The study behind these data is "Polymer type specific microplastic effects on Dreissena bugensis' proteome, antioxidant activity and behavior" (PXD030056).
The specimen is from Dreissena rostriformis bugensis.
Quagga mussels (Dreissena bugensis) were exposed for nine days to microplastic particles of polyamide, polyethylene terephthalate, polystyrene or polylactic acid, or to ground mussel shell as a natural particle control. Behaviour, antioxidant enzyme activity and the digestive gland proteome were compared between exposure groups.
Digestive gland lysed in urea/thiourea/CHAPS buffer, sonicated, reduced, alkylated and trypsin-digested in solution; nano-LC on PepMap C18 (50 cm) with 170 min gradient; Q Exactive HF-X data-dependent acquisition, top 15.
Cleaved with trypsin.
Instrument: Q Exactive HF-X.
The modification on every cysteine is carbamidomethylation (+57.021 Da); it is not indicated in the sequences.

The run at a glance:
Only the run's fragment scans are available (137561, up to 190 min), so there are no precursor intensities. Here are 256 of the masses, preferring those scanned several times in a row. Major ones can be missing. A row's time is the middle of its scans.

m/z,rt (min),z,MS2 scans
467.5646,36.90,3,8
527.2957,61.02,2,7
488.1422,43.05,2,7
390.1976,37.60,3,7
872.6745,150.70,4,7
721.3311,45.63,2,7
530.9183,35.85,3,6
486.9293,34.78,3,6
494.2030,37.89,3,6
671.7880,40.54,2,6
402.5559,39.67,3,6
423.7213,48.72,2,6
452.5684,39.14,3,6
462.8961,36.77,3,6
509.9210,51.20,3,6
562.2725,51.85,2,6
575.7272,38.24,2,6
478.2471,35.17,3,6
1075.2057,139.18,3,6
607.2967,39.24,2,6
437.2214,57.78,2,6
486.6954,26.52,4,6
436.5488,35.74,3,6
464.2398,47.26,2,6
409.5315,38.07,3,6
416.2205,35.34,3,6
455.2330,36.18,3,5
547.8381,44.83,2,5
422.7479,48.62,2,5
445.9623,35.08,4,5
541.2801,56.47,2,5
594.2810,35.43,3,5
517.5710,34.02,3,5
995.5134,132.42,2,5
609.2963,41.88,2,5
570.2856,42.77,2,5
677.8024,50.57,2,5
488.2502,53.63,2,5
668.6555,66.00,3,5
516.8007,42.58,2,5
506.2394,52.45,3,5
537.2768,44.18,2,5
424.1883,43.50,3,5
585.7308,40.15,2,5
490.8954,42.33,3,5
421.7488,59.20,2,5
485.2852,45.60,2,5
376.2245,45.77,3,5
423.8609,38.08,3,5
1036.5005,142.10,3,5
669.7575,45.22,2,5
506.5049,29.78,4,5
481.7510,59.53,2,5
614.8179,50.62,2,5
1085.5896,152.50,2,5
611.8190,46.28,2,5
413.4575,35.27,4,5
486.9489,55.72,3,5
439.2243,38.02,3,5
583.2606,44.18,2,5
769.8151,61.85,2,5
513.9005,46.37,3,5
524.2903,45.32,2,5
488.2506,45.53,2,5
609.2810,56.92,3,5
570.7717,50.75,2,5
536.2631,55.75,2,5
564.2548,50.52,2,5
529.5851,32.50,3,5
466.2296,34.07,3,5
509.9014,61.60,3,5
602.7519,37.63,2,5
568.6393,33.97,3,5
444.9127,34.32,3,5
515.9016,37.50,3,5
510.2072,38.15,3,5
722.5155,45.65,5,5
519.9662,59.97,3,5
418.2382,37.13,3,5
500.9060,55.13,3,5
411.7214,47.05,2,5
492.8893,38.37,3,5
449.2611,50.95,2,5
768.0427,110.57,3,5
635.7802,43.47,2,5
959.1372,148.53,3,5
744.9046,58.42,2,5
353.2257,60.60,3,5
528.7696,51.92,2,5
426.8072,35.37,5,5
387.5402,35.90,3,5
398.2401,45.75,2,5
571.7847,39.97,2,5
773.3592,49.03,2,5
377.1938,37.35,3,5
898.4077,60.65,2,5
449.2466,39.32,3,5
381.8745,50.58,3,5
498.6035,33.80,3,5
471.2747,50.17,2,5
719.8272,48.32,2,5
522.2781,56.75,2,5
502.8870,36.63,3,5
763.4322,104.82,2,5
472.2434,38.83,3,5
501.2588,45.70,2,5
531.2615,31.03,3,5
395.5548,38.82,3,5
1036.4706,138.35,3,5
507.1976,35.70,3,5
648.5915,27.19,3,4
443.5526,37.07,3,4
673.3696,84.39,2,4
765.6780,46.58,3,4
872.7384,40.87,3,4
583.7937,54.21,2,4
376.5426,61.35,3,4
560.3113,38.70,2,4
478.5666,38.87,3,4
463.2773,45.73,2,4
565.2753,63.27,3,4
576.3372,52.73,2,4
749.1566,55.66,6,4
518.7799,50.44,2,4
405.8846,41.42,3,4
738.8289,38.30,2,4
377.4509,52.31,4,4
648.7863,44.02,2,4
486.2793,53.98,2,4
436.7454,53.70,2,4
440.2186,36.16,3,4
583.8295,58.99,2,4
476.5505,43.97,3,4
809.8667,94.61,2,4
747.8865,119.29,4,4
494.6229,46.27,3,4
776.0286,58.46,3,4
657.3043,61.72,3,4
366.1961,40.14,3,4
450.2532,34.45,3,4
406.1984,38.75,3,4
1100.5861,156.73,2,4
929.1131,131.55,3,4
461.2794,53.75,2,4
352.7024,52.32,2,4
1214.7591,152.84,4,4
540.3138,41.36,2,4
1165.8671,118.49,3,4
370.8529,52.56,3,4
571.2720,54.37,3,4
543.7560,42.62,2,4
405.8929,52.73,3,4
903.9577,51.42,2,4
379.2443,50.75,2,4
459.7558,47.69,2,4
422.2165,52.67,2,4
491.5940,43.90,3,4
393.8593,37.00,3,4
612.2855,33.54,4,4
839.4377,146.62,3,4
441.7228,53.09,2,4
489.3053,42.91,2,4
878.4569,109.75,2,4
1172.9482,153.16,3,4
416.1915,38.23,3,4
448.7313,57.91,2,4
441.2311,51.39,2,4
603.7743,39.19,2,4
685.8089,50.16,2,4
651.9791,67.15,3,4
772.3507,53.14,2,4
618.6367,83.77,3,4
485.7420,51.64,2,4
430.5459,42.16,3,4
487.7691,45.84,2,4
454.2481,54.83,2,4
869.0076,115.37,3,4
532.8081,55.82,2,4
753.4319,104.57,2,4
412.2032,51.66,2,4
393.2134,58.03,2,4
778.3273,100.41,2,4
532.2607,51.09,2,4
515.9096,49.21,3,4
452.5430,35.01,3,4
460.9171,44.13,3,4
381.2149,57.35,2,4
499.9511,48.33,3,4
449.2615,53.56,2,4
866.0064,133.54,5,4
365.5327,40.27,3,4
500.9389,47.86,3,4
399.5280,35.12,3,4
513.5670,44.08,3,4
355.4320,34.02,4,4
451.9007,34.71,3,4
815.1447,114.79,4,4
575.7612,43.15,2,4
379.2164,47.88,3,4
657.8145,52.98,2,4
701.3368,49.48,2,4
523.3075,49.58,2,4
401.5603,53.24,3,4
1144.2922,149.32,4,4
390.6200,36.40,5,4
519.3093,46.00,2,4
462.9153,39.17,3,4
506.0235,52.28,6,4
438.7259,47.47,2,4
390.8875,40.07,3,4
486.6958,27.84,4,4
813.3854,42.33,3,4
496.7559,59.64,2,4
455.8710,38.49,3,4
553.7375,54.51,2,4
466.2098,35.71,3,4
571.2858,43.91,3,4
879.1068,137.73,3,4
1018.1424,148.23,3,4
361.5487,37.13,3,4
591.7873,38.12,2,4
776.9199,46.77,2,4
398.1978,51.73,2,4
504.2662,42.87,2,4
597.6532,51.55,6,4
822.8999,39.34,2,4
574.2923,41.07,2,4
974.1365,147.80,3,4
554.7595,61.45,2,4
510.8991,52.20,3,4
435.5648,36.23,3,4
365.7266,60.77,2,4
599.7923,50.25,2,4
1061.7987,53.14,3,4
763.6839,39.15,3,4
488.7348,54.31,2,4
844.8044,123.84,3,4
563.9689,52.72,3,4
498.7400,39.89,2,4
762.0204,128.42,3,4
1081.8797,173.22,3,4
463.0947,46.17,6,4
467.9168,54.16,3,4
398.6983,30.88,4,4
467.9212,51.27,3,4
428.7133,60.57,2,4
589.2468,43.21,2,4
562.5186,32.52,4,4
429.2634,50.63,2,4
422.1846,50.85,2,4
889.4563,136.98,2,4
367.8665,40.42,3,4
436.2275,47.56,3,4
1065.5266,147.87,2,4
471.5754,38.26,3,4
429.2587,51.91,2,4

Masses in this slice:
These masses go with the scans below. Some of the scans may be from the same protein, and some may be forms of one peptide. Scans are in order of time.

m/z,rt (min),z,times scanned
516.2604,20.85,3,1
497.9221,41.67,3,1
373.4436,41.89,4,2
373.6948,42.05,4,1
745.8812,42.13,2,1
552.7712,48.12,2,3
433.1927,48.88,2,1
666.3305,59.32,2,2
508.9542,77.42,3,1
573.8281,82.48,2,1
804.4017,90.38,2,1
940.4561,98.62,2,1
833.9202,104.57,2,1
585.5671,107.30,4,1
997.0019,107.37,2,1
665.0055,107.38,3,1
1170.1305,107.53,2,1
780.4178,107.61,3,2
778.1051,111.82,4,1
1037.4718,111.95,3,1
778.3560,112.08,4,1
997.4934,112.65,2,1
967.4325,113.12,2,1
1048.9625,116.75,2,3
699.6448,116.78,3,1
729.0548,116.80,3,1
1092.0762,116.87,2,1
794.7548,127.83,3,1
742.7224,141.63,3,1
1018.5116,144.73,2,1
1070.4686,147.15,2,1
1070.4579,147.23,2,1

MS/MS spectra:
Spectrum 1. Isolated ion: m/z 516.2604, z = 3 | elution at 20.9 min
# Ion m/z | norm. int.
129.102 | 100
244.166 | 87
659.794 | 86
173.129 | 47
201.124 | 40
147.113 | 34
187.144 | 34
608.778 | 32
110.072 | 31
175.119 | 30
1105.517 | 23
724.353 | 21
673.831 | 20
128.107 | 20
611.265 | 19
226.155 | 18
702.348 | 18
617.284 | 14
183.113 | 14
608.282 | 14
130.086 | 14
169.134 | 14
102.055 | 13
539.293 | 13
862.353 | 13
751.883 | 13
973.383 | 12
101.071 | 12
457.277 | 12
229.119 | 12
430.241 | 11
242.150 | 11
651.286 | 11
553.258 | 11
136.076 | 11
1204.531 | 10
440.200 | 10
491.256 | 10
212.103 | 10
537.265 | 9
Candidates: unidentified

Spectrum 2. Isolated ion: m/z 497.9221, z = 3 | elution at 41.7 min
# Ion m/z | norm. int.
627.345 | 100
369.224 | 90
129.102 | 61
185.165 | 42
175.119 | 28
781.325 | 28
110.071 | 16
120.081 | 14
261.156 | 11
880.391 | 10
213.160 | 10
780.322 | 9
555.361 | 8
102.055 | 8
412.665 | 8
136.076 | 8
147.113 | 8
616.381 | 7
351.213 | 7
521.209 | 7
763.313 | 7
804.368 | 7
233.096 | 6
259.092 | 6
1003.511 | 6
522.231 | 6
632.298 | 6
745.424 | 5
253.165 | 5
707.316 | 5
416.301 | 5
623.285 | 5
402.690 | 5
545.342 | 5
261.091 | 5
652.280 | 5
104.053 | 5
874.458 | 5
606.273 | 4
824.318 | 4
Candidates: {"VKEMEEEAEKIR via the M+1 peak": 0.90}
Peak labels: 102.055 -> E immonium; 104.053 -> M immonium; 175.119 -> y1; 416.301 -> y3; 545.342 -> y4; 616.381 -> y5; 623.285 -> y10-H2O(2+); 632.298 -> y10(2+); 745.424 -> y6; 874.458 -> y7; 1003.511 -> y8

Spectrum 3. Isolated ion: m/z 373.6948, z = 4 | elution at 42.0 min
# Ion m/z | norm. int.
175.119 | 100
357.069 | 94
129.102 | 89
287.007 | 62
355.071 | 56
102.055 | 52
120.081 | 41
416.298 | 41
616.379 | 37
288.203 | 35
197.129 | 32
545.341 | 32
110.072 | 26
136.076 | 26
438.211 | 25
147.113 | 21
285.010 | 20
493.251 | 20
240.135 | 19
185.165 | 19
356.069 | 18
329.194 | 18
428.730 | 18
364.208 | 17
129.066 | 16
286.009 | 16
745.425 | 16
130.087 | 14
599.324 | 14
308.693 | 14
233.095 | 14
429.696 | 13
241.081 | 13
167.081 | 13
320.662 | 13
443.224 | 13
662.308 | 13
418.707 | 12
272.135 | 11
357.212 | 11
Candidates: {"VKEMEEEAEKIR via the M+1 peak": 0.99}
Peak labels: 102.055 -> E immonium; 175.119 -> y1; 288.203 -> y2; 308.693 -> y5(2+); 357.212 -> b3; 364.208 -> y6-H2O(2+); 416.298 -> y3; 428.730 -> y7-H2O(2+); 493.251 -> y8-H2O(2+); 545.341 -> y4; 616.379 -> y5; 745.425 -> y6

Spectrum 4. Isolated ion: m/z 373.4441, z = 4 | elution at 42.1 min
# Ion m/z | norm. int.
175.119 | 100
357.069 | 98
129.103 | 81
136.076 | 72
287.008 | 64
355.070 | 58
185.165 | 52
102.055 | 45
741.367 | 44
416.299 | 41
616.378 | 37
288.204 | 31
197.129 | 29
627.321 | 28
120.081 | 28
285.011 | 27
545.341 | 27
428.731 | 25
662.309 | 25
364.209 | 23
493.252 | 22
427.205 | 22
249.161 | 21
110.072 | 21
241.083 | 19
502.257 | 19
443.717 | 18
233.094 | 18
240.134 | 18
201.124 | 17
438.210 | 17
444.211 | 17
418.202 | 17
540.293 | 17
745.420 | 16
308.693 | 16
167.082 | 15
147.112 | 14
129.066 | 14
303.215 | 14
Candidates: {"VKEMEEEAEKIR": 0.99}
Peak labels: 102.055 -> E immonium; 175.119 -> y1; 288.204 -> y2; 308.693 -> y5(2+); 364.209 -> y6-H2O(2+); 416.299 -> y3; 428.731 -> y7-H2O(2+); 493.252 -> y8-H2O(2+); 502.257 -> y8(2+); 545.341 -> y4; 616.378 -> y5; 745.420 -> y6

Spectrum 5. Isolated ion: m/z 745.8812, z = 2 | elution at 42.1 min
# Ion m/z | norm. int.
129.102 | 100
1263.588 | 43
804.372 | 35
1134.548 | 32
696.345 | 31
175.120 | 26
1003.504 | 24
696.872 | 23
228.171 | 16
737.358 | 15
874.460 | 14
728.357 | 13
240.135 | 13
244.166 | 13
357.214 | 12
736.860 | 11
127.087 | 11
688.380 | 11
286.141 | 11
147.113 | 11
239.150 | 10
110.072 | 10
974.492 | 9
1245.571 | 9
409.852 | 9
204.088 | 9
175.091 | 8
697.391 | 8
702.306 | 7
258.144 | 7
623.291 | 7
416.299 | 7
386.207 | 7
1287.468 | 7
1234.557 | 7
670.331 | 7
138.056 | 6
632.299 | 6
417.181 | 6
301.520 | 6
Candidates: {"VKEMEEEAEKIR": 0.99}
Peak labels: 175.120 -> y1; 228.171 -> b2; 240.135 -> internal KE-H2O; 258.144 -> internal KE; 357.214 -> b3; 416.299 -> y3; 623.291 -> y10-H2O(2+); 632.299 -> y10(2+); 696.345 -> y11(2+); 737.358 -> precursor-NH3(2+); 874.460 -> y7; 1003.504 -> y8; 1134.548 -> y9; 1245.571 -> y10-H2O; 1263.588 -> y10

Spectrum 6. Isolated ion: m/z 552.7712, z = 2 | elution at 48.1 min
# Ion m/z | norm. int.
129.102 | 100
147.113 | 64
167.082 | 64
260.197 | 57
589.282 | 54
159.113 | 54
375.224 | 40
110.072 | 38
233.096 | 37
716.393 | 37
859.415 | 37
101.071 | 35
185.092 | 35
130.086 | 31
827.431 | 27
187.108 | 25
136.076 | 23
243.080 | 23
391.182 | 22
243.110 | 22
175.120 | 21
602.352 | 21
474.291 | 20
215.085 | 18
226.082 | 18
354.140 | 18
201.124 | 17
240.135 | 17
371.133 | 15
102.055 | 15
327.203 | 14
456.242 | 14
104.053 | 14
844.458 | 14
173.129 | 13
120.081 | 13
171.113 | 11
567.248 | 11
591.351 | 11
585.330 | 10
Candidates: {"EMQNQVDLK": 0.99}
Peak labels: 101.071 -> Q immonium; 102.055 -> a1; 104.053 -> M immonium; 129.102 -> y1-H2O; 130.086 -> y1-NH3; 147.113 -> y1; 233.096 -> a2; 243.080 -> b2-H2O; 260.197 -> y2; 375.224 -> y3; 474.291 -> y4; 585.330 -> y5-NH3; 602.352 -> y5; 716.393 -> y6; 827.431 -> y7-NH3; 844.458 -> y7

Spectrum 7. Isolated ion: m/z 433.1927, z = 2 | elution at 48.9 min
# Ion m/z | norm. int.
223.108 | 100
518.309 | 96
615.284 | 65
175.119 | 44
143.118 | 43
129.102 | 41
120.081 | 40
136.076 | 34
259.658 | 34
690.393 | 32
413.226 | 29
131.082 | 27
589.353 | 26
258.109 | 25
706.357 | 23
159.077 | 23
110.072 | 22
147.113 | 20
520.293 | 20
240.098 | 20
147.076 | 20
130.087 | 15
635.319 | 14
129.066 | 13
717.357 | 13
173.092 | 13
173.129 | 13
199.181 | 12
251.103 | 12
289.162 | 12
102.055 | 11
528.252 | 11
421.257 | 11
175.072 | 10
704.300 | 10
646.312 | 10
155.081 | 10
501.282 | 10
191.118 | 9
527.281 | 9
Candidates: {"SYSDTHR": 0.95}
Peak labels: 110.072 -> H immonium; 136.076 -> Y immonium; 175.119 -> y1; 223.108 -> a2; 251.103 -> b2; 413.226 -> y3; 528.252 -> y4; 615.284 -> y5

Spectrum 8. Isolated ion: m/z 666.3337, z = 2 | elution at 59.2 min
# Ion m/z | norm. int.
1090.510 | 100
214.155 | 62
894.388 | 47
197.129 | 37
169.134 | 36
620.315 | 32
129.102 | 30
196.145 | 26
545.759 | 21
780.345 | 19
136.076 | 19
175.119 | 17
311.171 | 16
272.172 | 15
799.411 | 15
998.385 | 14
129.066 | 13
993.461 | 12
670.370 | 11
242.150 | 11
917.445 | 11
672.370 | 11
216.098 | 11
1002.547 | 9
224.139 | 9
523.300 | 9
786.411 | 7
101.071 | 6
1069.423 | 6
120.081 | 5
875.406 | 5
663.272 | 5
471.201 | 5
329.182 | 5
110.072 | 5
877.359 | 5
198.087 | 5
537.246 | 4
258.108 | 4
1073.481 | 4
Candidates: {"QIPVNCPYNAR": 0.99}
Peak labels: 101.071 -> a1; 136.076 -> Y immonium; 169.134 -> internal PV-CO; 175.119 -> y1; 197.129 -> internal PV; 214.155 -> a2; 224.139 -> b2-H2O; 242.150 -> b2; 311.171 -> internal PVN; 471.201 -> internal PVNC; 537.246 -> y9-NH3(2+); 545.759 -> y9(2+); 620.315 -> y5; 780.345 -> y6; 877.359 -> y7-NH3; 894.388 -> y7; 993.461 -> y8; 1073.481 -> y9-NH3; 1090.510 -> y9

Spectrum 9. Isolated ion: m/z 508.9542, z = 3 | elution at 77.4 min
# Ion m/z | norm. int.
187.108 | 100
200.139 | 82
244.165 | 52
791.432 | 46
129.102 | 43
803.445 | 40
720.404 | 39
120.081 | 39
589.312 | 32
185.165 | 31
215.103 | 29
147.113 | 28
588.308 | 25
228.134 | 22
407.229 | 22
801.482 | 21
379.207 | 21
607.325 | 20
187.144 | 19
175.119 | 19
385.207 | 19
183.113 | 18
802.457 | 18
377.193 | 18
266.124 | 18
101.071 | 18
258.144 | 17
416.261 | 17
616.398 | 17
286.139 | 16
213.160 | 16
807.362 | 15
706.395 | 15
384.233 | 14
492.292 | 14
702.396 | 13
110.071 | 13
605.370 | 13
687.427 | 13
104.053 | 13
Candidates: {"IAGHLIGAQEFIQK": 0.80}
Peak labels: 101.071 -> Q immonium; 110.071 -> H immonium; 120.081 -> F immonium; 129.102 -> y1-H2O; 147.113 -> y1; 258.144 -> y2-NH3; 379.207 -> b4; 492.292 -> b5; 605.370 -> b6; 706.395 -> y13(2+)

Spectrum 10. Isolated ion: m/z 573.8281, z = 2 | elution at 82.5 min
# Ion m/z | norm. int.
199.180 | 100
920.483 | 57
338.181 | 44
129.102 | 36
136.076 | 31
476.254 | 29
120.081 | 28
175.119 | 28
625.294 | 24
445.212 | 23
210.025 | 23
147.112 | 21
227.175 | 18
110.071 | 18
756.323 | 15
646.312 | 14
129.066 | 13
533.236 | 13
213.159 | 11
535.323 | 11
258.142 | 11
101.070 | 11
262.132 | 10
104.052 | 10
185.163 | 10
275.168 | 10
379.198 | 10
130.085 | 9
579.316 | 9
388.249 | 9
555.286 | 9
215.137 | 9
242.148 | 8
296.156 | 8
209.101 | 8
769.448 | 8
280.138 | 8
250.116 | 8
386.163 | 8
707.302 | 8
Candidates: {"LIGAQEFIQK": 0.99}
Peak labels: 101.070 -> Q immonium; 120.081 -> F immonium; 129.102 -> y1-H2O; 130.085 -> y1-NH3; 147.112 -> y1; 199.180 -> a2; 227.175 -> b2; 242.148 -> internal IGA; 258.142 -> y2-NH3; 275.168 -> y2; 386.163 -> internal GAQE; 535.323 -> y4; 920.483 -> y8

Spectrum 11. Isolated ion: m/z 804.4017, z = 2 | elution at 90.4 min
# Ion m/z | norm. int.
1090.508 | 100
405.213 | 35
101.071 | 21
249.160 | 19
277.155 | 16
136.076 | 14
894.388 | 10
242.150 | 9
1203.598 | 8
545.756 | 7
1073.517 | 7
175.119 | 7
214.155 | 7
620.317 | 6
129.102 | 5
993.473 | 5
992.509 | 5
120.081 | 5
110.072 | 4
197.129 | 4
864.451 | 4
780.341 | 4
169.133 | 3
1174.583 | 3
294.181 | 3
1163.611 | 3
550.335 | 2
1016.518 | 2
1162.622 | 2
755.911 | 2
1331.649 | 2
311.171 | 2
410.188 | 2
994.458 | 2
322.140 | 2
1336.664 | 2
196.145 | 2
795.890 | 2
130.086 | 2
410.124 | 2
Against scan 8, the neutral mass is about 276.14 Da heavier. The peaks in common include scan 8's y1, y5, y6, y7, y8, y9 and y9(2+).
Candidates: {"YLQIPVNCPYNAR": 0.99}
Peak labels: 101.071 -> Q immonium; 136.076 -> Y immonium; 169.133 -> internal PV-CO; 175.119 -> y1; 197.129 -> internal PV; 214.155 -> internal LQ-CO; 242.150 -> internal LQ; 249.160 -> a2; 277.155 -> b2; 311.171 -> internal PVN; 405.213 -> b3; 545.756 -> y9(2+); 620.317 -> y5; 780.341 -> y6; 795.890 -> precursor-NH3(2+); 894.388 -> y7; 993.473 -> y8; 1090.508 -> y9; 1203.598 -> y10; 1331.649 -> y11

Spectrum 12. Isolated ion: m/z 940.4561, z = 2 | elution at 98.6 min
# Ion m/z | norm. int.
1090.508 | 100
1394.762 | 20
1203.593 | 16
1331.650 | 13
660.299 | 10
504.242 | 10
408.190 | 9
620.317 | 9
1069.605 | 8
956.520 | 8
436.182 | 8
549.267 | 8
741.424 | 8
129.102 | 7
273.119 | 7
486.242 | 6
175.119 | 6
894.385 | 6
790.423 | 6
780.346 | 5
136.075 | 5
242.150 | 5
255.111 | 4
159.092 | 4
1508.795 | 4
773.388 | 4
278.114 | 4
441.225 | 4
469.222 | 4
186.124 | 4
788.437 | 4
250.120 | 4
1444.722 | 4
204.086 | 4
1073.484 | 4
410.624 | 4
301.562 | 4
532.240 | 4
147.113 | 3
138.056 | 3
Compared with scan 11, the neutral mass is about 272.11 Da heavier. The peaks in common include scan 11's y1, y5, y6, y7, y9, y10 and y11. Moved by the same mass: that scan's b2 to 549.267 (b5 here).
Candidates: {"GTNYLQIPVNCPYNAR": 0.99}
Peak labels: 136.075 -> Y immonium; 175.119 -> y1; 242.150 -> internal LQ; 250.120 -> internal NY-CO; 255.111 -> b3-H2O; 273.119 -> b3; 278.114 -> internal NY; 408.190 -> a4; 436.182 -> b4; 532.240 -> b5-NH3; 549.267 -> b5; 620.317 -> y5; 660.299 -> b6-NH3; 773.388 -> b7-NH3; 780.346 -> y6; 894.385 -> y7; 1073.484 -> y9-NH3; 1090.508 -> y9; 1203.593 -> y10; 1331.650 -> y11

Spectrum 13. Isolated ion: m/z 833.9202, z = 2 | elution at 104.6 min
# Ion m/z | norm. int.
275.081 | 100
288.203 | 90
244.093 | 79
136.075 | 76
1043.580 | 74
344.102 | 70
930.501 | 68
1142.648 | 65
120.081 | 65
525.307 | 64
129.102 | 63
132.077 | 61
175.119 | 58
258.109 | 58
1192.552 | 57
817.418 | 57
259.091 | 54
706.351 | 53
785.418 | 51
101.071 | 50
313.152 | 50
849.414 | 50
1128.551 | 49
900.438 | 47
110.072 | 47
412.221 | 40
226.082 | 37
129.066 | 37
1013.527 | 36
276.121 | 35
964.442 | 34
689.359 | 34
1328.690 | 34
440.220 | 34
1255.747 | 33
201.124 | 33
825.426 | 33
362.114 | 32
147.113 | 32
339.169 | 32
Candidates: {"ENLTSNIAGHLIGAQE": 0.60}
Peak labels: 101.071 -> Q immonium; 110.072 -> H immonium; 226.082 -> b2-H2O; 244.093 -> b2; 258.109 -> y2-H2O; 259.091 -> y2-NH3; 276.121 -> y2; 339.169 -> b3-H2O; 440.220 -> b4-H2O; 825.426 -> precursor-NH3(2+); 900.438 -> b9

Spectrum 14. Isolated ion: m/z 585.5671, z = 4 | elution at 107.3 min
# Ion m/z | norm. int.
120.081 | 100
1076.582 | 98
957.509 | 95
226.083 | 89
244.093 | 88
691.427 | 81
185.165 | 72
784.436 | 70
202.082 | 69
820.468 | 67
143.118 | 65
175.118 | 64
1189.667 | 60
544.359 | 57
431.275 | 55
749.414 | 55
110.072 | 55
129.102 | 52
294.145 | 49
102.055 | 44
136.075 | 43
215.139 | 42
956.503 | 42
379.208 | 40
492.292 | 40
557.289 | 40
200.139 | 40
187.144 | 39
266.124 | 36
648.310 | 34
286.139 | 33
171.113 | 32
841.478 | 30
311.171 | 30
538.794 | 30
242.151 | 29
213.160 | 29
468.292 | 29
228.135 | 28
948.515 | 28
Candidates: {"ENLTSNIAGHLIGAQEFIQKR": 0.99}
Peak labels: 102.055 -> a1; 110.072 -> H immonium; 120.081 -> F immonium; 143.118 -> internal IG-CO; 171.113 -> internal IG; 175.118 -> y1; 187.144 -> internal LT-CO; 200.139 -> internal NL-CO; 202.082 -> internal SN; 215.139 -> internal LT; 226.083 -> b2-H2O; 228.135 -> internal NL; 242.151 -> internal IQ; 244.093 -> b2; 266.124 -> internal AGH; 379.208 -> internal IAGH; 431.275 -> y3; 538.794 -> y9(2+); 544.359 -> y4; 691.427 -> y5; 784.436 -> y14(2+); 820.468 -> y6; 948.515 -> y7; 1076.582 -> y9; 1189.667 -> y10

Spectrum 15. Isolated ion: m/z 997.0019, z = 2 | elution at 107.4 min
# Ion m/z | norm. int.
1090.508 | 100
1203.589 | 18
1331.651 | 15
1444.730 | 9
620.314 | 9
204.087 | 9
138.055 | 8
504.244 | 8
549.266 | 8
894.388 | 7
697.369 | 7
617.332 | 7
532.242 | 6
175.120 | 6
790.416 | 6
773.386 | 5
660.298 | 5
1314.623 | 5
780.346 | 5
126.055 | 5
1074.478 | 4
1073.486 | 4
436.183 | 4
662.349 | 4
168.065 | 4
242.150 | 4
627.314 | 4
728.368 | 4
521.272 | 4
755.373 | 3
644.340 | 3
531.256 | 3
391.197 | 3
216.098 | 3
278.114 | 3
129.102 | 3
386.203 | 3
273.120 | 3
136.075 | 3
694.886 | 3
Relative to scan 12, the neutral mass is about 113.09 Da heavier. Recurring here: that scan's y1, y5, y6, y7, y9, y10 and y11. Moved by the same mass: scan 12's b3 to 386.203 (b4 here), b4 to 549.266 (b5 here), b5 to 662.349 (b6 here).
Candidates: {"LGTNYLQIPVNCPYNAR": 0.99}
Peak labels: 136.075 -> Y immonium; 175.120 -> y1; 216.098 -> internal TN; 242.150 -> internal LQ; 273.120 -> internal GTN; 278.114 -> internal NY; 386.203 -> b4; 391.197 -> internal NYL; 436.183 -> internal GTNY; 521.272 -> a5; 531.256 -> b5-H2O; 532.242 -> b5-NH3; 549.266 -> b5; 620.314 -> y5; 644.340 -> b6-H2O; 662.349 -> b6; 773.386 -> b7-NH3; 780.346 -> y6; 790.416 -> b7; 894.388 -> y7; 1073.486 -> y9-NH3; 1090.508 -> y9; 1203.589 -> y10; 1314.623 -> y11-NH3; 1331.651 -> y11; 1444.730 -> y12

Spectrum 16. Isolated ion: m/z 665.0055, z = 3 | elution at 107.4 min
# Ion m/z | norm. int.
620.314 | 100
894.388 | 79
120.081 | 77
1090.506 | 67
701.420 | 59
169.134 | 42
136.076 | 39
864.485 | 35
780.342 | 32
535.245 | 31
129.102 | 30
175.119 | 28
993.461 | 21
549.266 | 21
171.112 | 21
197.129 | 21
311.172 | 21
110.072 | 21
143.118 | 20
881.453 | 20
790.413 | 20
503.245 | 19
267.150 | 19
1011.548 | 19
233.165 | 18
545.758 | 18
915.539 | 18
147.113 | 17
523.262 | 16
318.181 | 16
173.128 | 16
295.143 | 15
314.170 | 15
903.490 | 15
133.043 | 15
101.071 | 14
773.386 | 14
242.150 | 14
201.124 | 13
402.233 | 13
Same neutral mass as scan 15, at another charge and at about the same time. Recurring here: that scan's b5, b7, y1, y5, y6, y7 and y9.
Candidates: {"LGTNYLQIPVNCPYNAR": 0.99}
Peak labels: 101.071 -> Q immonium; 133.043 -> C(cam) immonium; 136.076 -> Y immonium; 143.118 -> a2; 169.134 -> internal PV-CO; 171.112 -> b2; 175.119 -> y1; 197.129 -> internal PV; 242.150 -> internal LQ; 311.172 -> internal PVN; 523.262 -> y4; 545.758 -> y9(2+); 549.266 -> b5; 620.314 -> y5; 773.386 -> b7-NH3; 780.342 -> y6; 790.413 -> b7; 894.388 -> y7; 903.490 -> b8; 993.461 -> y8; 1090.506 -> y9

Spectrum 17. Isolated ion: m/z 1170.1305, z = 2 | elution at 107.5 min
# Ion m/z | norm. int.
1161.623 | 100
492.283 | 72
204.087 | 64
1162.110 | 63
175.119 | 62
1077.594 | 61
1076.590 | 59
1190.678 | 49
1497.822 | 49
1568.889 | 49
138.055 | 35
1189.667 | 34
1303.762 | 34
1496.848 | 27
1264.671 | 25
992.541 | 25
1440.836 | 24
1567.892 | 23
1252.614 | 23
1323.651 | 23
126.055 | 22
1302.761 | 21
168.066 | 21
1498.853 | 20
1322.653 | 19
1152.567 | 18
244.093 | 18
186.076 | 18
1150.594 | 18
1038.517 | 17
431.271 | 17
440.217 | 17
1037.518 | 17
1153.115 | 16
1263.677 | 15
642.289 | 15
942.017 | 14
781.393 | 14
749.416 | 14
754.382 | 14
The same neutral mass as scan 14, in a different charge state and at about the same time. Shared peaks include scan 14's b2, y1, y3, y9 and y10.
Candidates: {"ENLTSNIAGHLIGAQEFIQKR": 0.90}
Peak labels: 175.119 -> y1; 244.093 -> b2; 431.271 -> y3; 440.217 -> b4-H2O; 642.289 -> b6-NH3; 754.382 -> b7-H2O; 1037.518 -> b10; 1038.517 -> b10 M+1; 1076.590 -> y9; 1077.594 -> y9 M+1; 1150.594 -> b11; 1161.623 -> precursor-NH3(2+); 1189.667 -> y10; 1190.678 -> y10 M+1; 1263.677 -> b12; 1302.761 -> y11; 1303.762 -> y11 M+1; 1496.848 -> y13; 1567.892 -> y14

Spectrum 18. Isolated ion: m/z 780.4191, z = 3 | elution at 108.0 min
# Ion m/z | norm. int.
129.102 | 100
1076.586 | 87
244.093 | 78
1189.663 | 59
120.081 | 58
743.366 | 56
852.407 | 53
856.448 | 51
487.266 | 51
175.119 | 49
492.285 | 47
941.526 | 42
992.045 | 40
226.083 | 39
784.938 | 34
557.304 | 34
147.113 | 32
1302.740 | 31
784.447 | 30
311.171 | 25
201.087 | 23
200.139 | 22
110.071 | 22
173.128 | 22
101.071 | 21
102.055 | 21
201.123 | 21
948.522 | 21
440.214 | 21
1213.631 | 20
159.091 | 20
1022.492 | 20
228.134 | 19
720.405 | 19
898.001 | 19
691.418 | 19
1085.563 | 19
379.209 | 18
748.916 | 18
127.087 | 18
Same neutral mass as scan 14, in a different charge state. The peaks in common include that scan's b2, y1, y5, y7, y9, y10 and y14(2+).
Candidates: {"ENLTSNIAGHLIGAQEFIQKR": 0.99}
Peak labels: 101.071 -> Q immonium; 102.055 -> a1; 110.071 -> H immonium; 120.081 -> F immonium; 175.119 -> y1; 200.139 -> internal NL-CO; 226.083 -> b2-H2O; 228.134 -> internal NL; 244.093 -> b2; 379.209 -> internal IAGH; 440.214 -> b4-H2O; 691.418 -> y5; 720.405 -> y12(2+); 748.916 -> y13(2+); 784.447 -> y14(2+); 898.001 -> y16(2+); 941.526 -> y17(2+); 948.522 -> y7; 992.045 -> y18(2+); 1076.586 -> y9; 1189.663 -> y10; 1302.740 -> y11

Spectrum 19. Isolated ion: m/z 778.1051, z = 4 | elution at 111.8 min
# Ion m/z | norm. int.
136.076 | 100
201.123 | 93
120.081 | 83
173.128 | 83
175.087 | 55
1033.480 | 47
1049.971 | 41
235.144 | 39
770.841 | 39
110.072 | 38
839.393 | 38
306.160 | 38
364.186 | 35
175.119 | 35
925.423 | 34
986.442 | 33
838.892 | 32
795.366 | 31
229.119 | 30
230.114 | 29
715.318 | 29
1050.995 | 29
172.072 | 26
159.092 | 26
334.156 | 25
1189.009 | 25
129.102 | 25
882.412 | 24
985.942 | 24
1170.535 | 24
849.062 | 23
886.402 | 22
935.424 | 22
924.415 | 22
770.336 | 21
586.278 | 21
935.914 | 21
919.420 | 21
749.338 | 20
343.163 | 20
Candidates: {"SIYVGNVDYGATAEELEQHFHGCGSVNR": 0.90}
Peak labels: 110.072 -> H immonium; 120.081 -> F immonium; 136.076 -> Y immonium; 172.072 -> internal GN; 173.128 -> a2; 175.119 -> y1; 201.123 -> b2; 230.114 -> internal GAT; 364.186 -> b3; 749.338 -> y7; 886.402 -> y8; 935.424 -> y16(2+); 985.942 -> y17(2+); 986.442 -> y17(2+) M+1; 1033.480 -> y9; 1049.971 -> y19(2+); 1170.535 -> y10; 1189.009 -> y21(2+)

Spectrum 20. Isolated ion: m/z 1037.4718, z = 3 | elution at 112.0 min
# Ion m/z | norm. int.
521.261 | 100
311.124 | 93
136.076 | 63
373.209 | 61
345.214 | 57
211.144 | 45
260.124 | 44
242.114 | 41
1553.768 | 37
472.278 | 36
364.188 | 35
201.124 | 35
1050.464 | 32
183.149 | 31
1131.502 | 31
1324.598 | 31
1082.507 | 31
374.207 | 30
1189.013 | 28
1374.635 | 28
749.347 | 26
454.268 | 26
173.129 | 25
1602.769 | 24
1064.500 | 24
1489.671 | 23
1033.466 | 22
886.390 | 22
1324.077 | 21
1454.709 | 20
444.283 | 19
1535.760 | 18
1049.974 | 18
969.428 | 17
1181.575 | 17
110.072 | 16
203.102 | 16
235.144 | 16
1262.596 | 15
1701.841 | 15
Candidates: {"SIYVGNVDYGATAEELEQHFHGCGSVNR via the M+1 peak": 0.85, "SIYVGN[+0.9840]VDYGATAEELEQHFHGCGSVNR": 0.05}
The extra dalton could be deamidation or an isotope peak.
Peak labels (best match): 110.072 -> H immonium; 136.076 -> Y immonium; 173.129 -> a2; 201.124 -> b2; 364.188 -> b3; 749.347 -> y7; 886.390 -> y8; 1033.466 -> y9; 1049.974 -> y19(2+); 1131.502 -> y20(2+); 1189.013 -> y21(2+); 1324.077 -> y24(2+)

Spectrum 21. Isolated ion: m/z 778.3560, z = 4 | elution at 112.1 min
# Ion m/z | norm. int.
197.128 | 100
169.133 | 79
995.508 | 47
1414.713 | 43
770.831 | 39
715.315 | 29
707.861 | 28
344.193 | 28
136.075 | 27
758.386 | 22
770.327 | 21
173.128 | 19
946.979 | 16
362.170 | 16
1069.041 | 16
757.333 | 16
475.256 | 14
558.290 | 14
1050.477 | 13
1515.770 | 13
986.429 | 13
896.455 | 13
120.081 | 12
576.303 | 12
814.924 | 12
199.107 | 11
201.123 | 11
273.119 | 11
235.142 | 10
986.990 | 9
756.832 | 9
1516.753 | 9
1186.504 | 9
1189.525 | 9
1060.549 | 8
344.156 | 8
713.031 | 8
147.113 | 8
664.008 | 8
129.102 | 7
Candidates: none found

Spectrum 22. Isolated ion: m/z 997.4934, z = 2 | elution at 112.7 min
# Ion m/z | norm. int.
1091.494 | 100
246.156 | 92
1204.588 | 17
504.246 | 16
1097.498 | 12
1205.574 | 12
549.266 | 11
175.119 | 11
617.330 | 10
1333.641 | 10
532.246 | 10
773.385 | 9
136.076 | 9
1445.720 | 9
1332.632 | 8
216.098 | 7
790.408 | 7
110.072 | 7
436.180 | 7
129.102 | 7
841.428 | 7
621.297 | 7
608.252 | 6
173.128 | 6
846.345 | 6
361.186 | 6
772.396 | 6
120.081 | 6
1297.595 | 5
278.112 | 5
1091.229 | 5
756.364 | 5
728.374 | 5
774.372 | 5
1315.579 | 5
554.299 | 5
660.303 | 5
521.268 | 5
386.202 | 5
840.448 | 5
Relative to scan 16, this peptide measures about 0.98 Da heavier. Recurring here: scan 16's b5, b7 and y1. Shifted by that mass: scan 16's y5 to 621.297, y9 to 1091.494.
Candidates: {"LGTNYLQIPVNCPYN[+0.9840]AR": 0.99}
Peak labels: 136.076 -> Y immonium; 175.119 -> y1; 216.098 -> internal TN; 246.156 -> y2; 278.112 -> internal NY; 361.186 -> y3; 386.202 -> b4; 436.180 -> internal GTNY; 521.268 -> a5; 532.246 -> b5-NH3; 549.266 -> b5; 621.297 -> y5; 772.396 -> b7-H2O; 773.385 -> b7-NH3; 790.408 -> b7; 1091.494 -> y9; 1204.588 -> y10; 1332.632 -> y11; 1333.641 -> y11 M+1; 1445.720 -> y12

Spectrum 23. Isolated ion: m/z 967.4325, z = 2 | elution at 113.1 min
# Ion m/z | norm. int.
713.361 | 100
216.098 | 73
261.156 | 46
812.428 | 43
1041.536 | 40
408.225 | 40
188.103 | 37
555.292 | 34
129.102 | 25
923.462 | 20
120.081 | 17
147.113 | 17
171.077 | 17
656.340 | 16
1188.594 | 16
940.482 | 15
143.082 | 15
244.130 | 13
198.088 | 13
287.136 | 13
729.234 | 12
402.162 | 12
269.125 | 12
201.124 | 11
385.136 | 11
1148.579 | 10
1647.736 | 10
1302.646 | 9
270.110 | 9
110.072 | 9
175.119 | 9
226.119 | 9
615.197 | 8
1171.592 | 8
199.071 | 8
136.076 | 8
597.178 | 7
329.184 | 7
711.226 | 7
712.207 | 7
Candidates: {"NTADDDNFTQVGTFFNK": 0.99}
Peak labels: 120.081 -> F immonium; 129.102 -> y1-H2O; 147.113 -> y1; 188.103 -> a2; 198.088 -> b2-H2O; 199.071 -> b2-NH3; 216.098 -> b2; 244.130 -> y2-NH3; 261.156 -> y2; 269.125 -> b3-H2O; 270.110 -> b3-NH3; 287.136 -> b3; 329.184 -> internal TQV; 385.136 -> b4-NH3; 402.162 -> b4; 408.225 -> y3; 555.292 -> y4; 615.197 -> b6-NH3; 656.340 -> y5; 713.361 -> y6; 729.234 -> b7-NH3; 812.428 -> y7; 923.462 -> y8-NH3; 940.482 -> y8; 1041.536 -> y9; 1188.594 -> y10; 1302.646 -> y11; 1647.736 -> y14

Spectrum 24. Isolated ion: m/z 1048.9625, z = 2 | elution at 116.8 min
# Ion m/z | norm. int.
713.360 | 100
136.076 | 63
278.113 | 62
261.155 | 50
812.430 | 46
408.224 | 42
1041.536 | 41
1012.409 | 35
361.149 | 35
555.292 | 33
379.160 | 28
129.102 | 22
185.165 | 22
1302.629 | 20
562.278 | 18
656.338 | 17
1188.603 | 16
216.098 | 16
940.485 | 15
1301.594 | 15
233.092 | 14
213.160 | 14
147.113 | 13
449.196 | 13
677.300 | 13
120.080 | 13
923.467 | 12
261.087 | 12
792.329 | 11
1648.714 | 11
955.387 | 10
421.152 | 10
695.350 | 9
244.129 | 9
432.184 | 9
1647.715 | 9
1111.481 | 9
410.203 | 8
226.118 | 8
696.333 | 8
Against scan 23, this peptide measures about 163.06 Da heavier. Shared peaks include scan 23's y4, y5, y6, y7, y8, y9, y10 and y14. Shifted by that mass: that scan's b2 to 379.160 (b3 here).
Candidates: {"YNTADDDNFTQVGTFFNK": 0.99}
Peak labels: 120.080 -> F immonium; 129.102 -> y1-H2O; 136.076 -> Y immonium; 147.113 -> y1; 216.098 -> internal NT; 244.129 -> y2-NH3; 261.087 -> b2-NH3; 261.155 -> y2; 278.113 -> b2; 361.149 -> b3-H2O; 379.160 -> b3; 408.224 -> y3; 432.184 -> b4-H2O; 555.292 -> y4; 656.338 -> y5; 695.350 -> y6-H2O; 696.333 -> y6-NH3; 713.360 -> y6; 812.430 -> y7; 923.467 -> y8-NH3; 940.485 -> y8; 1041.536 -> y9; 1188.603 -> y10; 1647.715 -> y14; 1648.714 -> y14 M+1

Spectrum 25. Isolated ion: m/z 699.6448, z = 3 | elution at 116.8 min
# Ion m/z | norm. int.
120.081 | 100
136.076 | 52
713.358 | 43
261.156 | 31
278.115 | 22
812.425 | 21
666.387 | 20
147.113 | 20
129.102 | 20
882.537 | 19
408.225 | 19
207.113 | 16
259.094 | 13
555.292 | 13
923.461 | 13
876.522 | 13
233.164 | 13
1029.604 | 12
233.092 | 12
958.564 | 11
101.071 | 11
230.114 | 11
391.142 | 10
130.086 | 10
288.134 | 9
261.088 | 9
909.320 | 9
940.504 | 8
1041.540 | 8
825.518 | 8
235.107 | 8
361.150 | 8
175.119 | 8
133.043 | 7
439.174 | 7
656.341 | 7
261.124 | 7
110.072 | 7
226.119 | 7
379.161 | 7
The same neutral mass as scan 24, in a different charge state and at about the same time. The peaks in common include that scan's y2, y3, y4, y5, y6, y7, y8 and y9.
Candidates: {"YNTADDDNFTQVGTFFNK": 0.99}
Peak labels: 101.071 -> Q immonium; 120.081 -> F immonium; 129.102 -> y1-H2O; 130.086 -> y1-NH3; 136.076 -> Y immonium; 147.113 -> y1; 230.114 -> internal TQ; 261.088 -> b2-NH3; 261.156 -> y2; 278.115 -> b2; 361.150 -> b3-H2O; 379.161 -> b3; 408.225 -> y3; 555.292 -> y4; 656.341 -> y5; 713.358 -> y6; 812.425 -> y7; 909.320 -> b8; 923.461 -> y8-NH3; 940.504 -> y8; 1041.540 -> y9

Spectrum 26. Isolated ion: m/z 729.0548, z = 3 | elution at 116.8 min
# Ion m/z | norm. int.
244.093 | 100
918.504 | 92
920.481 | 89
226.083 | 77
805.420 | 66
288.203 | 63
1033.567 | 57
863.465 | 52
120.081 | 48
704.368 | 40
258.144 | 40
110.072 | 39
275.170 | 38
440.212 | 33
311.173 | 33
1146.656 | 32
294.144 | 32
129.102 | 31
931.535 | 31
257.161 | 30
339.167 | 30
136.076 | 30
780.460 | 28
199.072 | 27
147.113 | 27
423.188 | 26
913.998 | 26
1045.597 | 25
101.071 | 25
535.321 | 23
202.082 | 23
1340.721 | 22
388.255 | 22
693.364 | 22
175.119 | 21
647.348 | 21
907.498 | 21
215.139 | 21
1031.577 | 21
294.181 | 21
Candidates: {"ENLTSNIAGHLIGAQEFIQK via the M+2 peak": 0.99}
Peak labels: 101.071 -> Q immonium; 110.072 -> H immonium; 120.081 -> F immonium; 129.102 -> y1-H2O; 147.113 -> y1; 202.082 -> internal SN; 215.139 -> internal LT; 226.083 -> b2-H2O; 244.093 -> b2; 257.161 -> y2-H2O; 258.144 -> y2-NH3; 275.170 -> y2; 339.167 -> b3-H2O; 388.255 -> y3; 440.212 -> b4-H2O; 535.321 -> y4; 647.348 -> y5-NH3; 863.465 -> y7; 913.998 -> y17(2+); 920.481 -> y8; 1033.567 -> y9; 1146.656 -> y10; 1340.721 -> y12

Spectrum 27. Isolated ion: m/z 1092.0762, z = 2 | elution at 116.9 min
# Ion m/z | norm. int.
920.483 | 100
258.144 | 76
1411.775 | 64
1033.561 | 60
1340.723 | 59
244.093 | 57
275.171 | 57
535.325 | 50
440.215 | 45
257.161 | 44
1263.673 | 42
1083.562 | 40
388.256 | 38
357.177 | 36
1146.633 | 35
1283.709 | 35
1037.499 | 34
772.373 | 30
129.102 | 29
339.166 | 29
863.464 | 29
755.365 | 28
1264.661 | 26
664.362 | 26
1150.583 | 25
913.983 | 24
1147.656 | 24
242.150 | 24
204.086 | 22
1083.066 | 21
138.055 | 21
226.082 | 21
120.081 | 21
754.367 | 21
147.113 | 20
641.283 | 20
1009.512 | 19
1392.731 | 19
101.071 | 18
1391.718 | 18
Relative to scan 18, the neutral mass is about 156.10 Da lighter. Recurring here: scan 18's b2. Moved by the same mass, divided by the ion's charge: scan 18's y5 to 535.325 (y4 here), y9 to 920.483 (y8 here), y10 to 1033.561 (y9 here), y11 to 1146.633 (y10 here), y18(2+) to 913.983 (y17(2+) here).
Candidates: {"ENLTSNIAGHLIGAQEFIQK": 0.99}
Peak labels: 101.071 -> Q immonium; 120.081 -> F immonium; 129.102 -> y1-H2O; 147.113 -> y1; 226.082 -> b2-H2O; 242.150 -> internal IQ; 244.093 -> b2; 257.161 -> y2-H2O; 258.144 -> y2-NH3; 275.171 -> y2; 339.166 -> b3-H2O; 357.177 -> b3; 388.256 -> y3; 440.215 -> b4-H2O; 535.325 -> y4; 641.283 -> b6-H2O; 664.362 -> y5; 754.367 -> b7-H2O; 755.365 -> b7-NH3; 772.373 -> b7; 863.464 -> y7; 913.983 -> y17(2+); 920.483 -> y8; 1033.561 -> y9; 1037.499 -> b10; 1083.066 -> precursor-H2O(2+); 1083.562 -> precursor-NH3(2+); 1146.633 -> y10; 1150.583 -> b11; 1263.673 -> b12; 1283.709 -> y11; 1340.723 -> y12; 1391.718 -> b14; 1392.731 -> b14 M+1; 1411.775 -> y13

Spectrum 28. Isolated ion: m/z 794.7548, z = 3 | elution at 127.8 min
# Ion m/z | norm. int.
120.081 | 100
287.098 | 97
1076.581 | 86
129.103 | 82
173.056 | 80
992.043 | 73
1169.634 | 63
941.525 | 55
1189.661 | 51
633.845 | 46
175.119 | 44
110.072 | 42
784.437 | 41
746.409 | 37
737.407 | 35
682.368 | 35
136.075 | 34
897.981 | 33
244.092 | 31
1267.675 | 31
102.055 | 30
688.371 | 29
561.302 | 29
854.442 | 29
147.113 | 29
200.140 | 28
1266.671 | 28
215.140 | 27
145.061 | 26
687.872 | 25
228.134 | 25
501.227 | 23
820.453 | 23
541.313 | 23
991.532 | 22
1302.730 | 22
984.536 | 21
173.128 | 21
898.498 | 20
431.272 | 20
Compared with scan 17, this peptide measures about 43.00 Da heavier. Shared peaks include scan 17's y1, y3, y9 and y10.
Candidates: {"[+43.0058]-ENLTSNIAGHLIGAQEFIQKR": 0.90}
Peak labels: 102.055 -> E immonium; 110.072 -> H immonium; 120.081 -> F immonium; 145.061 -> a1; 173.056 -> b1; 175.119 -> y1; 200.140 -> internal NL-CO; 215.140 -> internal LT; 228.134 -> internal NL; 287.098 -> b2; 431.272 -> y3; 501.227 -> b4; 737.407 -> y20(3+); 784.437 -> y14(2+); 820.453 -> y6; 941.525 -> y17(2+); 992.043 -> y18(2+); 1076.581 -> y9; 1189.661 -> y10; 1302.730 -> y11

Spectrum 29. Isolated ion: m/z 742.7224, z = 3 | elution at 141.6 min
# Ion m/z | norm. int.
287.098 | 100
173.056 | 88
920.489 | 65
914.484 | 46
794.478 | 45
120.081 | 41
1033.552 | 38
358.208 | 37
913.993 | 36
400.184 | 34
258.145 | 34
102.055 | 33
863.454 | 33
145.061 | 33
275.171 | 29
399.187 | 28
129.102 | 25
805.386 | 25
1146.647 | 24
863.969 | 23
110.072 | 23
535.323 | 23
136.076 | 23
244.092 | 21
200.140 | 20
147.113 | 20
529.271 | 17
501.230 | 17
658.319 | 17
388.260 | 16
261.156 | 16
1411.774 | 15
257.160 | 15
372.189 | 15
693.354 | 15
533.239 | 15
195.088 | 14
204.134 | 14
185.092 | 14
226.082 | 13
Against scan 27, this peptide measures about 43.01 Da heavier. Shared peaks include scan 27's y3, y4, y7, y8, y9, y10, y13 and y17(2+). Shifted by that mass: that scan's b2 to 287.098, b3 to 400.184.
Candidates: {"[+43.0058]-ENLTSNIAGHLIGAQEFIQK": 0.90}
Peak labels: 102.055 -> E immonium; 110.072 -> H immonium; 120.081 -> F immonium; 129.102 -> y1-H2O; 145.061 -> a1; 147.113 -> y1; 173.056 -> b1; 195.088 -> internal GH; 257.160 -> y2-H2O; 258.145 -> y2-NH3; 275.171 -> y2; 287.098 -> b2; 372.189 -> a3; 388.260 -> y3; 400.184 -> b3; 501.230 -> b4; 535.323 -> y4; 863.454 -> y7; 913.993 -> y17(2+); 920.489 -> y8; 1033.552 -> y9; 1146.647 -> y10; 1411.774 -> y13

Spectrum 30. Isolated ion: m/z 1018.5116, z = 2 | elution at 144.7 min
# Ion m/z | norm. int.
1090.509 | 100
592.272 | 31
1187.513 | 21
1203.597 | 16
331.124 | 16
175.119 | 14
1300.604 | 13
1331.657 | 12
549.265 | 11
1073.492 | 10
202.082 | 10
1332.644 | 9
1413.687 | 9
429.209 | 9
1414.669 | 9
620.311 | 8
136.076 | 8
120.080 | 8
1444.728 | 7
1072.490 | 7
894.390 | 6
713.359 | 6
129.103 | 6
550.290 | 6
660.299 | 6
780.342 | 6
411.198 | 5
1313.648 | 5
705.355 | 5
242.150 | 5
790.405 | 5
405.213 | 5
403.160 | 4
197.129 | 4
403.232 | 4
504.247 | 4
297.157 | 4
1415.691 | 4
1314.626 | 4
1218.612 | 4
Compared with scan 16, the neutral mass is about 43.01 Da heavier. Recurring here: that scan's y1, y5, y6, y7 and y9. Shifted by that mass: scan 16's b5 to 592.272.
Candidates: {"[+43.0058]-LGTNYLQIPVNCPYNAR": 0.85}
Peak labels: 129.103 -> a1; 136.076 -> Y immonium; 175.119 -> y1; 197.129 -> internal PV; 242.150 -> internal LQ; 297.157 -> b3-H2O; 405.213 -> internal YLQ; 411.198 -> b4-H2O; 429.209 -> b4; 592.272 -> b5; 620.311 -> y5; 705.355 -> b6; 780.342 -> y6; 894.390 -> y7; 1073.492 -> y9-NH3; 1090.509 -> y9; 1203.597 -> y10; 1314.626 -> y11-NH3; 1331.657 -> y11; 1444.728 -> y12

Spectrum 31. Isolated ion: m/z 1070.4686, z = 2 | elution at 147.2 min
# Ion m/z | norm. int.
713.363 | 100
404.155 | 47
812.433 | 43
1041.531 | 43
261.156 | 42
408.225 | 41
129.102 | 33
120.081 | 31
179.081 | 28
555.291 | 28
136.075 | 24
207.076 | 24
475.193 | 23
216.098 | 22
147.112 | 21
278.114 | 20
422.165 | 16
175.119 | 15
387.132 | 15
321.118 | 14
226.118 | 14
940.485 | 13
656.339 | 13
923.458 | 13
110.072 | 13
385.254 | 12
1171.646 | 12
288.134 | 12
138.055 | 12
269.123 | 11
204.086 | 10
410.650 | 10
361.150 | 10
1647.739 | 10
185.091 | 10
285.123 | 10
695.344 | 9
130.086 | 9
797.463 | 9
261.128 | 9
Against scan 25, this peptide measures about 43.01 Da heavier. Shared peaks include that scan's y2, y3, y4, y5, y6, y7, y8 and y9. Shifted by that mass: scan 25's b2 to 321.118, b3 to 422.165.
Candidates: {"[+43.0058]-YNTADDDNFTQVGTFFNK": 0.90}
Peak labels: 120.081 -> F immonium; 129.102 -> y1-H2O; 130.086 -> y1-NH3; 136.075 -> Y immonium; 147.112 -> y1; 179.081 -> a1; 207.076 -> b1; 216.098 -> internal NT; 261.156 -> y2; 321.118 -> b2; 404.155 -> b3-H2O; 408.225 -> y3; 422.165 -> b3; 475.193 -> b4-H2O; 555.291 -> y4; 656.339 -> y5; 695.344 -> y6-H2O; 713.363 -> y6; 812.433 -> y7; 923.458 -> y8-NH3; 940.485 -> y8; 1041.531 -> y9; 1647.739 -> y14

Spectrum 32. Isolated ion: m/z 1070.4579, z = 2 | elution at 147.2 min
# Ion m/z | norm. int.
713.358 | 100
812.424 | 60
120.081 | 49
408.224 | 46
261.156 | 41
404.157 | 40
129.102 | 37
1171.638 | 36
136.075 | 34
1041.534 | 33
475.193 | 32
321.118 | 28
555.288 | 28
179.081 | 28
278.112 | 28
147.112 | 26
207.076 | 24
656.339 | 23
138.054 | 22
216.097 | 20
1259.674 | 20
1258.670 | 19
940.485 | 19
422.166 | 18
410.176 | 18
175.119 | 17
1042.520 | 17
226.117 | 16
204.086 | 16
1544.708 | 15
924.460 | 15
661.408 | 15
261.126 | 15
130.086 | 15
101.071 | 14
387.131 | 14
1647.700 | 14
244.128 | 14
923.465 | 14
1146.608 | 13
The same precursor as scan 31 and at about the same time. Shared peaks include scan 31's y2, y3, y4, y5, y6, y7, y8 and y9.
Candidates: {"[+43.0058]-YNTADDDNFTQVGTFFNK": 0.90}
Peak labels: 101.071 -> Q immonium; 120.081 -> F immonium; 129.102 -> y1-H2O; 130.086 -> y1-NH3; 136.075 -> Y immonium; 147.112 -> y1; 179.081 -> a1; 207.076 -> b1; 216.097 -> internal NT; 244.128 -> y2-NH3; 261.156 -> y2; 321.118 -> b2; 404.157 -> b3-H2O; 408.224 -> y3; 422.166 -> b3; 475.193 -> b4-H2O; 555.288 -> y4; 656.339 -> y5; 713.358 -> y6; 812.424 -> y7; 923.465 -> y8-NH3; 940.485 -> y8; 1041.534 -> y9

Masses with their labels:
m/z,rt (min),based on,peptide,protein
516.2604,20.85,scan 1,unknown,-
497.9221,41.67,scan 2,VKEMEEEAEKIR via the M+1 peak,RRM domain-containing protein (A0A9D4IHX4)
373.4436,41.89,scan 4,VKEMEEEAEKIR,RRM domain-containing protein (A0A9D4IHX4)
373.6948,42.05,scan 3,VKEMEEEAEKIR via the M+1 peak,RRM domain-containing protein (A0A9D4IHX4)
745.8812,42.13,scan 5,VKEMEEEAEKIR,RRM domain-containing protein (A0A9D4IHX4)
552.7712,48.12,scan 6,EMQNQVDLK,RRM domain-containing protein (A0A9D4IHX4)
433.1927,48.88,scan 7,SYSDTHR,Catalase (A0A9D4HWP6)
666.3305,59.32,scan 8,QIPVNCPYNAR,Catalase (A0A9D4HWP6)
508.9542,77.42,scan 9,IAGHLIGAQEFIQK (uncertain),"Catalase (A0A9D4HWP6), if the peptide is right"
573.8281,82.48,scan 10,LIGAQEFIQK,Catalase (A0A9D4HWP6)
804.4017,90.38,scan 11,YLQIPVNCPYNAR,Catalase (A0A9D4HWP6)
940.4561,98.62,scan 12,GTNYLQIPVNCPYNAR,Catalase (A0A9D4HWP6)
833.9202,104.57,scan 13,ENLTSNIAGHLIGAQE (uncertain),"Catalase (A0A9D4HWP6), if the peptide is right"
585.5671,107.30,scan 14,ENLTSNIAGHLIGAQEFIQKR,Catalase (A0A9D4HWP6)
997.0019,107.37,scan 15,LGTNYLQIPVNCPYNAR,Catalase (A0A9D4HWP6)
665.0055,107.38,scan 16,LGTNYLQIPVNCPYNAR,Catalase (A0A9D4HWP6)
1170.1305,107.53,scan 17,ENLTSNIAGHLIGAQEFIQKR,Catalase (A0A9D4HWP6)
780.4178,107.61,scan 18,ENLTSNIAGHLIGAQEFIQKR,Catalase (A0A9D4HWP6)
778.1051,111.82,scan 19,SIYVGNVDYGATAEELEQHFHGCGSVNR,RRM domain-containing protein (A0A9D4IHX4)
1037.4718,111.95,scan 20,SIYVGNVDYGATAEELEQHFHGCGSVNR via the M+1 peak,RRM domain-containing protein (A0A9D4IHX4)
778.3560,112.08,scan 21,unknown,-
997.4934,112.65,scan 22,LGTNYLQIPVNCPYN[+0.9840]AR,Catalase (A0A9D4HWP6)
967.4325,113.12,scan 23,NTADDDNFTQVGTFFNK,Catalase (A0A9D4HWP6)
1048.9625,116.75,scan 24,YNTADDDNFTQVGTFFNK,Catalase (A0A9D4HWP6)
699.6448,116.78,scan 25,YNTADDDNFTQVGTFFNK,Catalase (A0A9D4HWP6)
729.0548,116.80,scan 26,ENLTSNIAGHLIGAQEFIQK via the M+2 peak,Catalase (A0A9D4HWP6)
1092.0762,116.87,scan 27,ENLTSNIAGHLIGAQEFIQK,Catalase (A0A9D4HWP6)
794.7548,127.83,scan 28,[+43.0058]-ENLTSNIAGHLIGAQEFIQKR,Catalase (A0A9D4HWP6)
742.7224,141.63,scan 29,[+43.0058]-ENLTSNIAGHLIGAQEFIQK,Catalase (A0A9D4HWP6)
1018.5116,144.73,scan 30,[+43.0058]-LGTNYLQIPVNCPYNAR,Catalase (A0A9D4HWP6)
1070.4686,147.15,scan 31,[+43.0058]-YNTADDDNFTQVGTFFNK,Catalase (A0A9D4HWP6)
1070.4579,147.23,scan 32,[+43.0058]-YNTADDDNFTQVGTFFNK,Catalase (A0A9D4HWP6)

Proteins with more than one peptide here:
- Scans 2, 3, 4, 5, 6, 19 and 20: 3 peptides of RRM domain-containing protein (DPMN_173751, A0A9D4IHX4, Dreissena polymorpha). These scans cover residues 61-81 and 108-135 of its 230 residues.
- Scans 7, 8, 10, 11, 12, 14, 15, 16, 17, 18, 22, 23, 24, 25, 26, 27, 28, 29, 30, 31 and 32: 10 peptides of Catalase (DPMN_042143, A0A9D4HWP6, Dreissena polymorpha). These scans cover residues 354-360, 363-379, 430-447 and 455-475 of its 510 residues. Scans 9 and 13 may belong here too.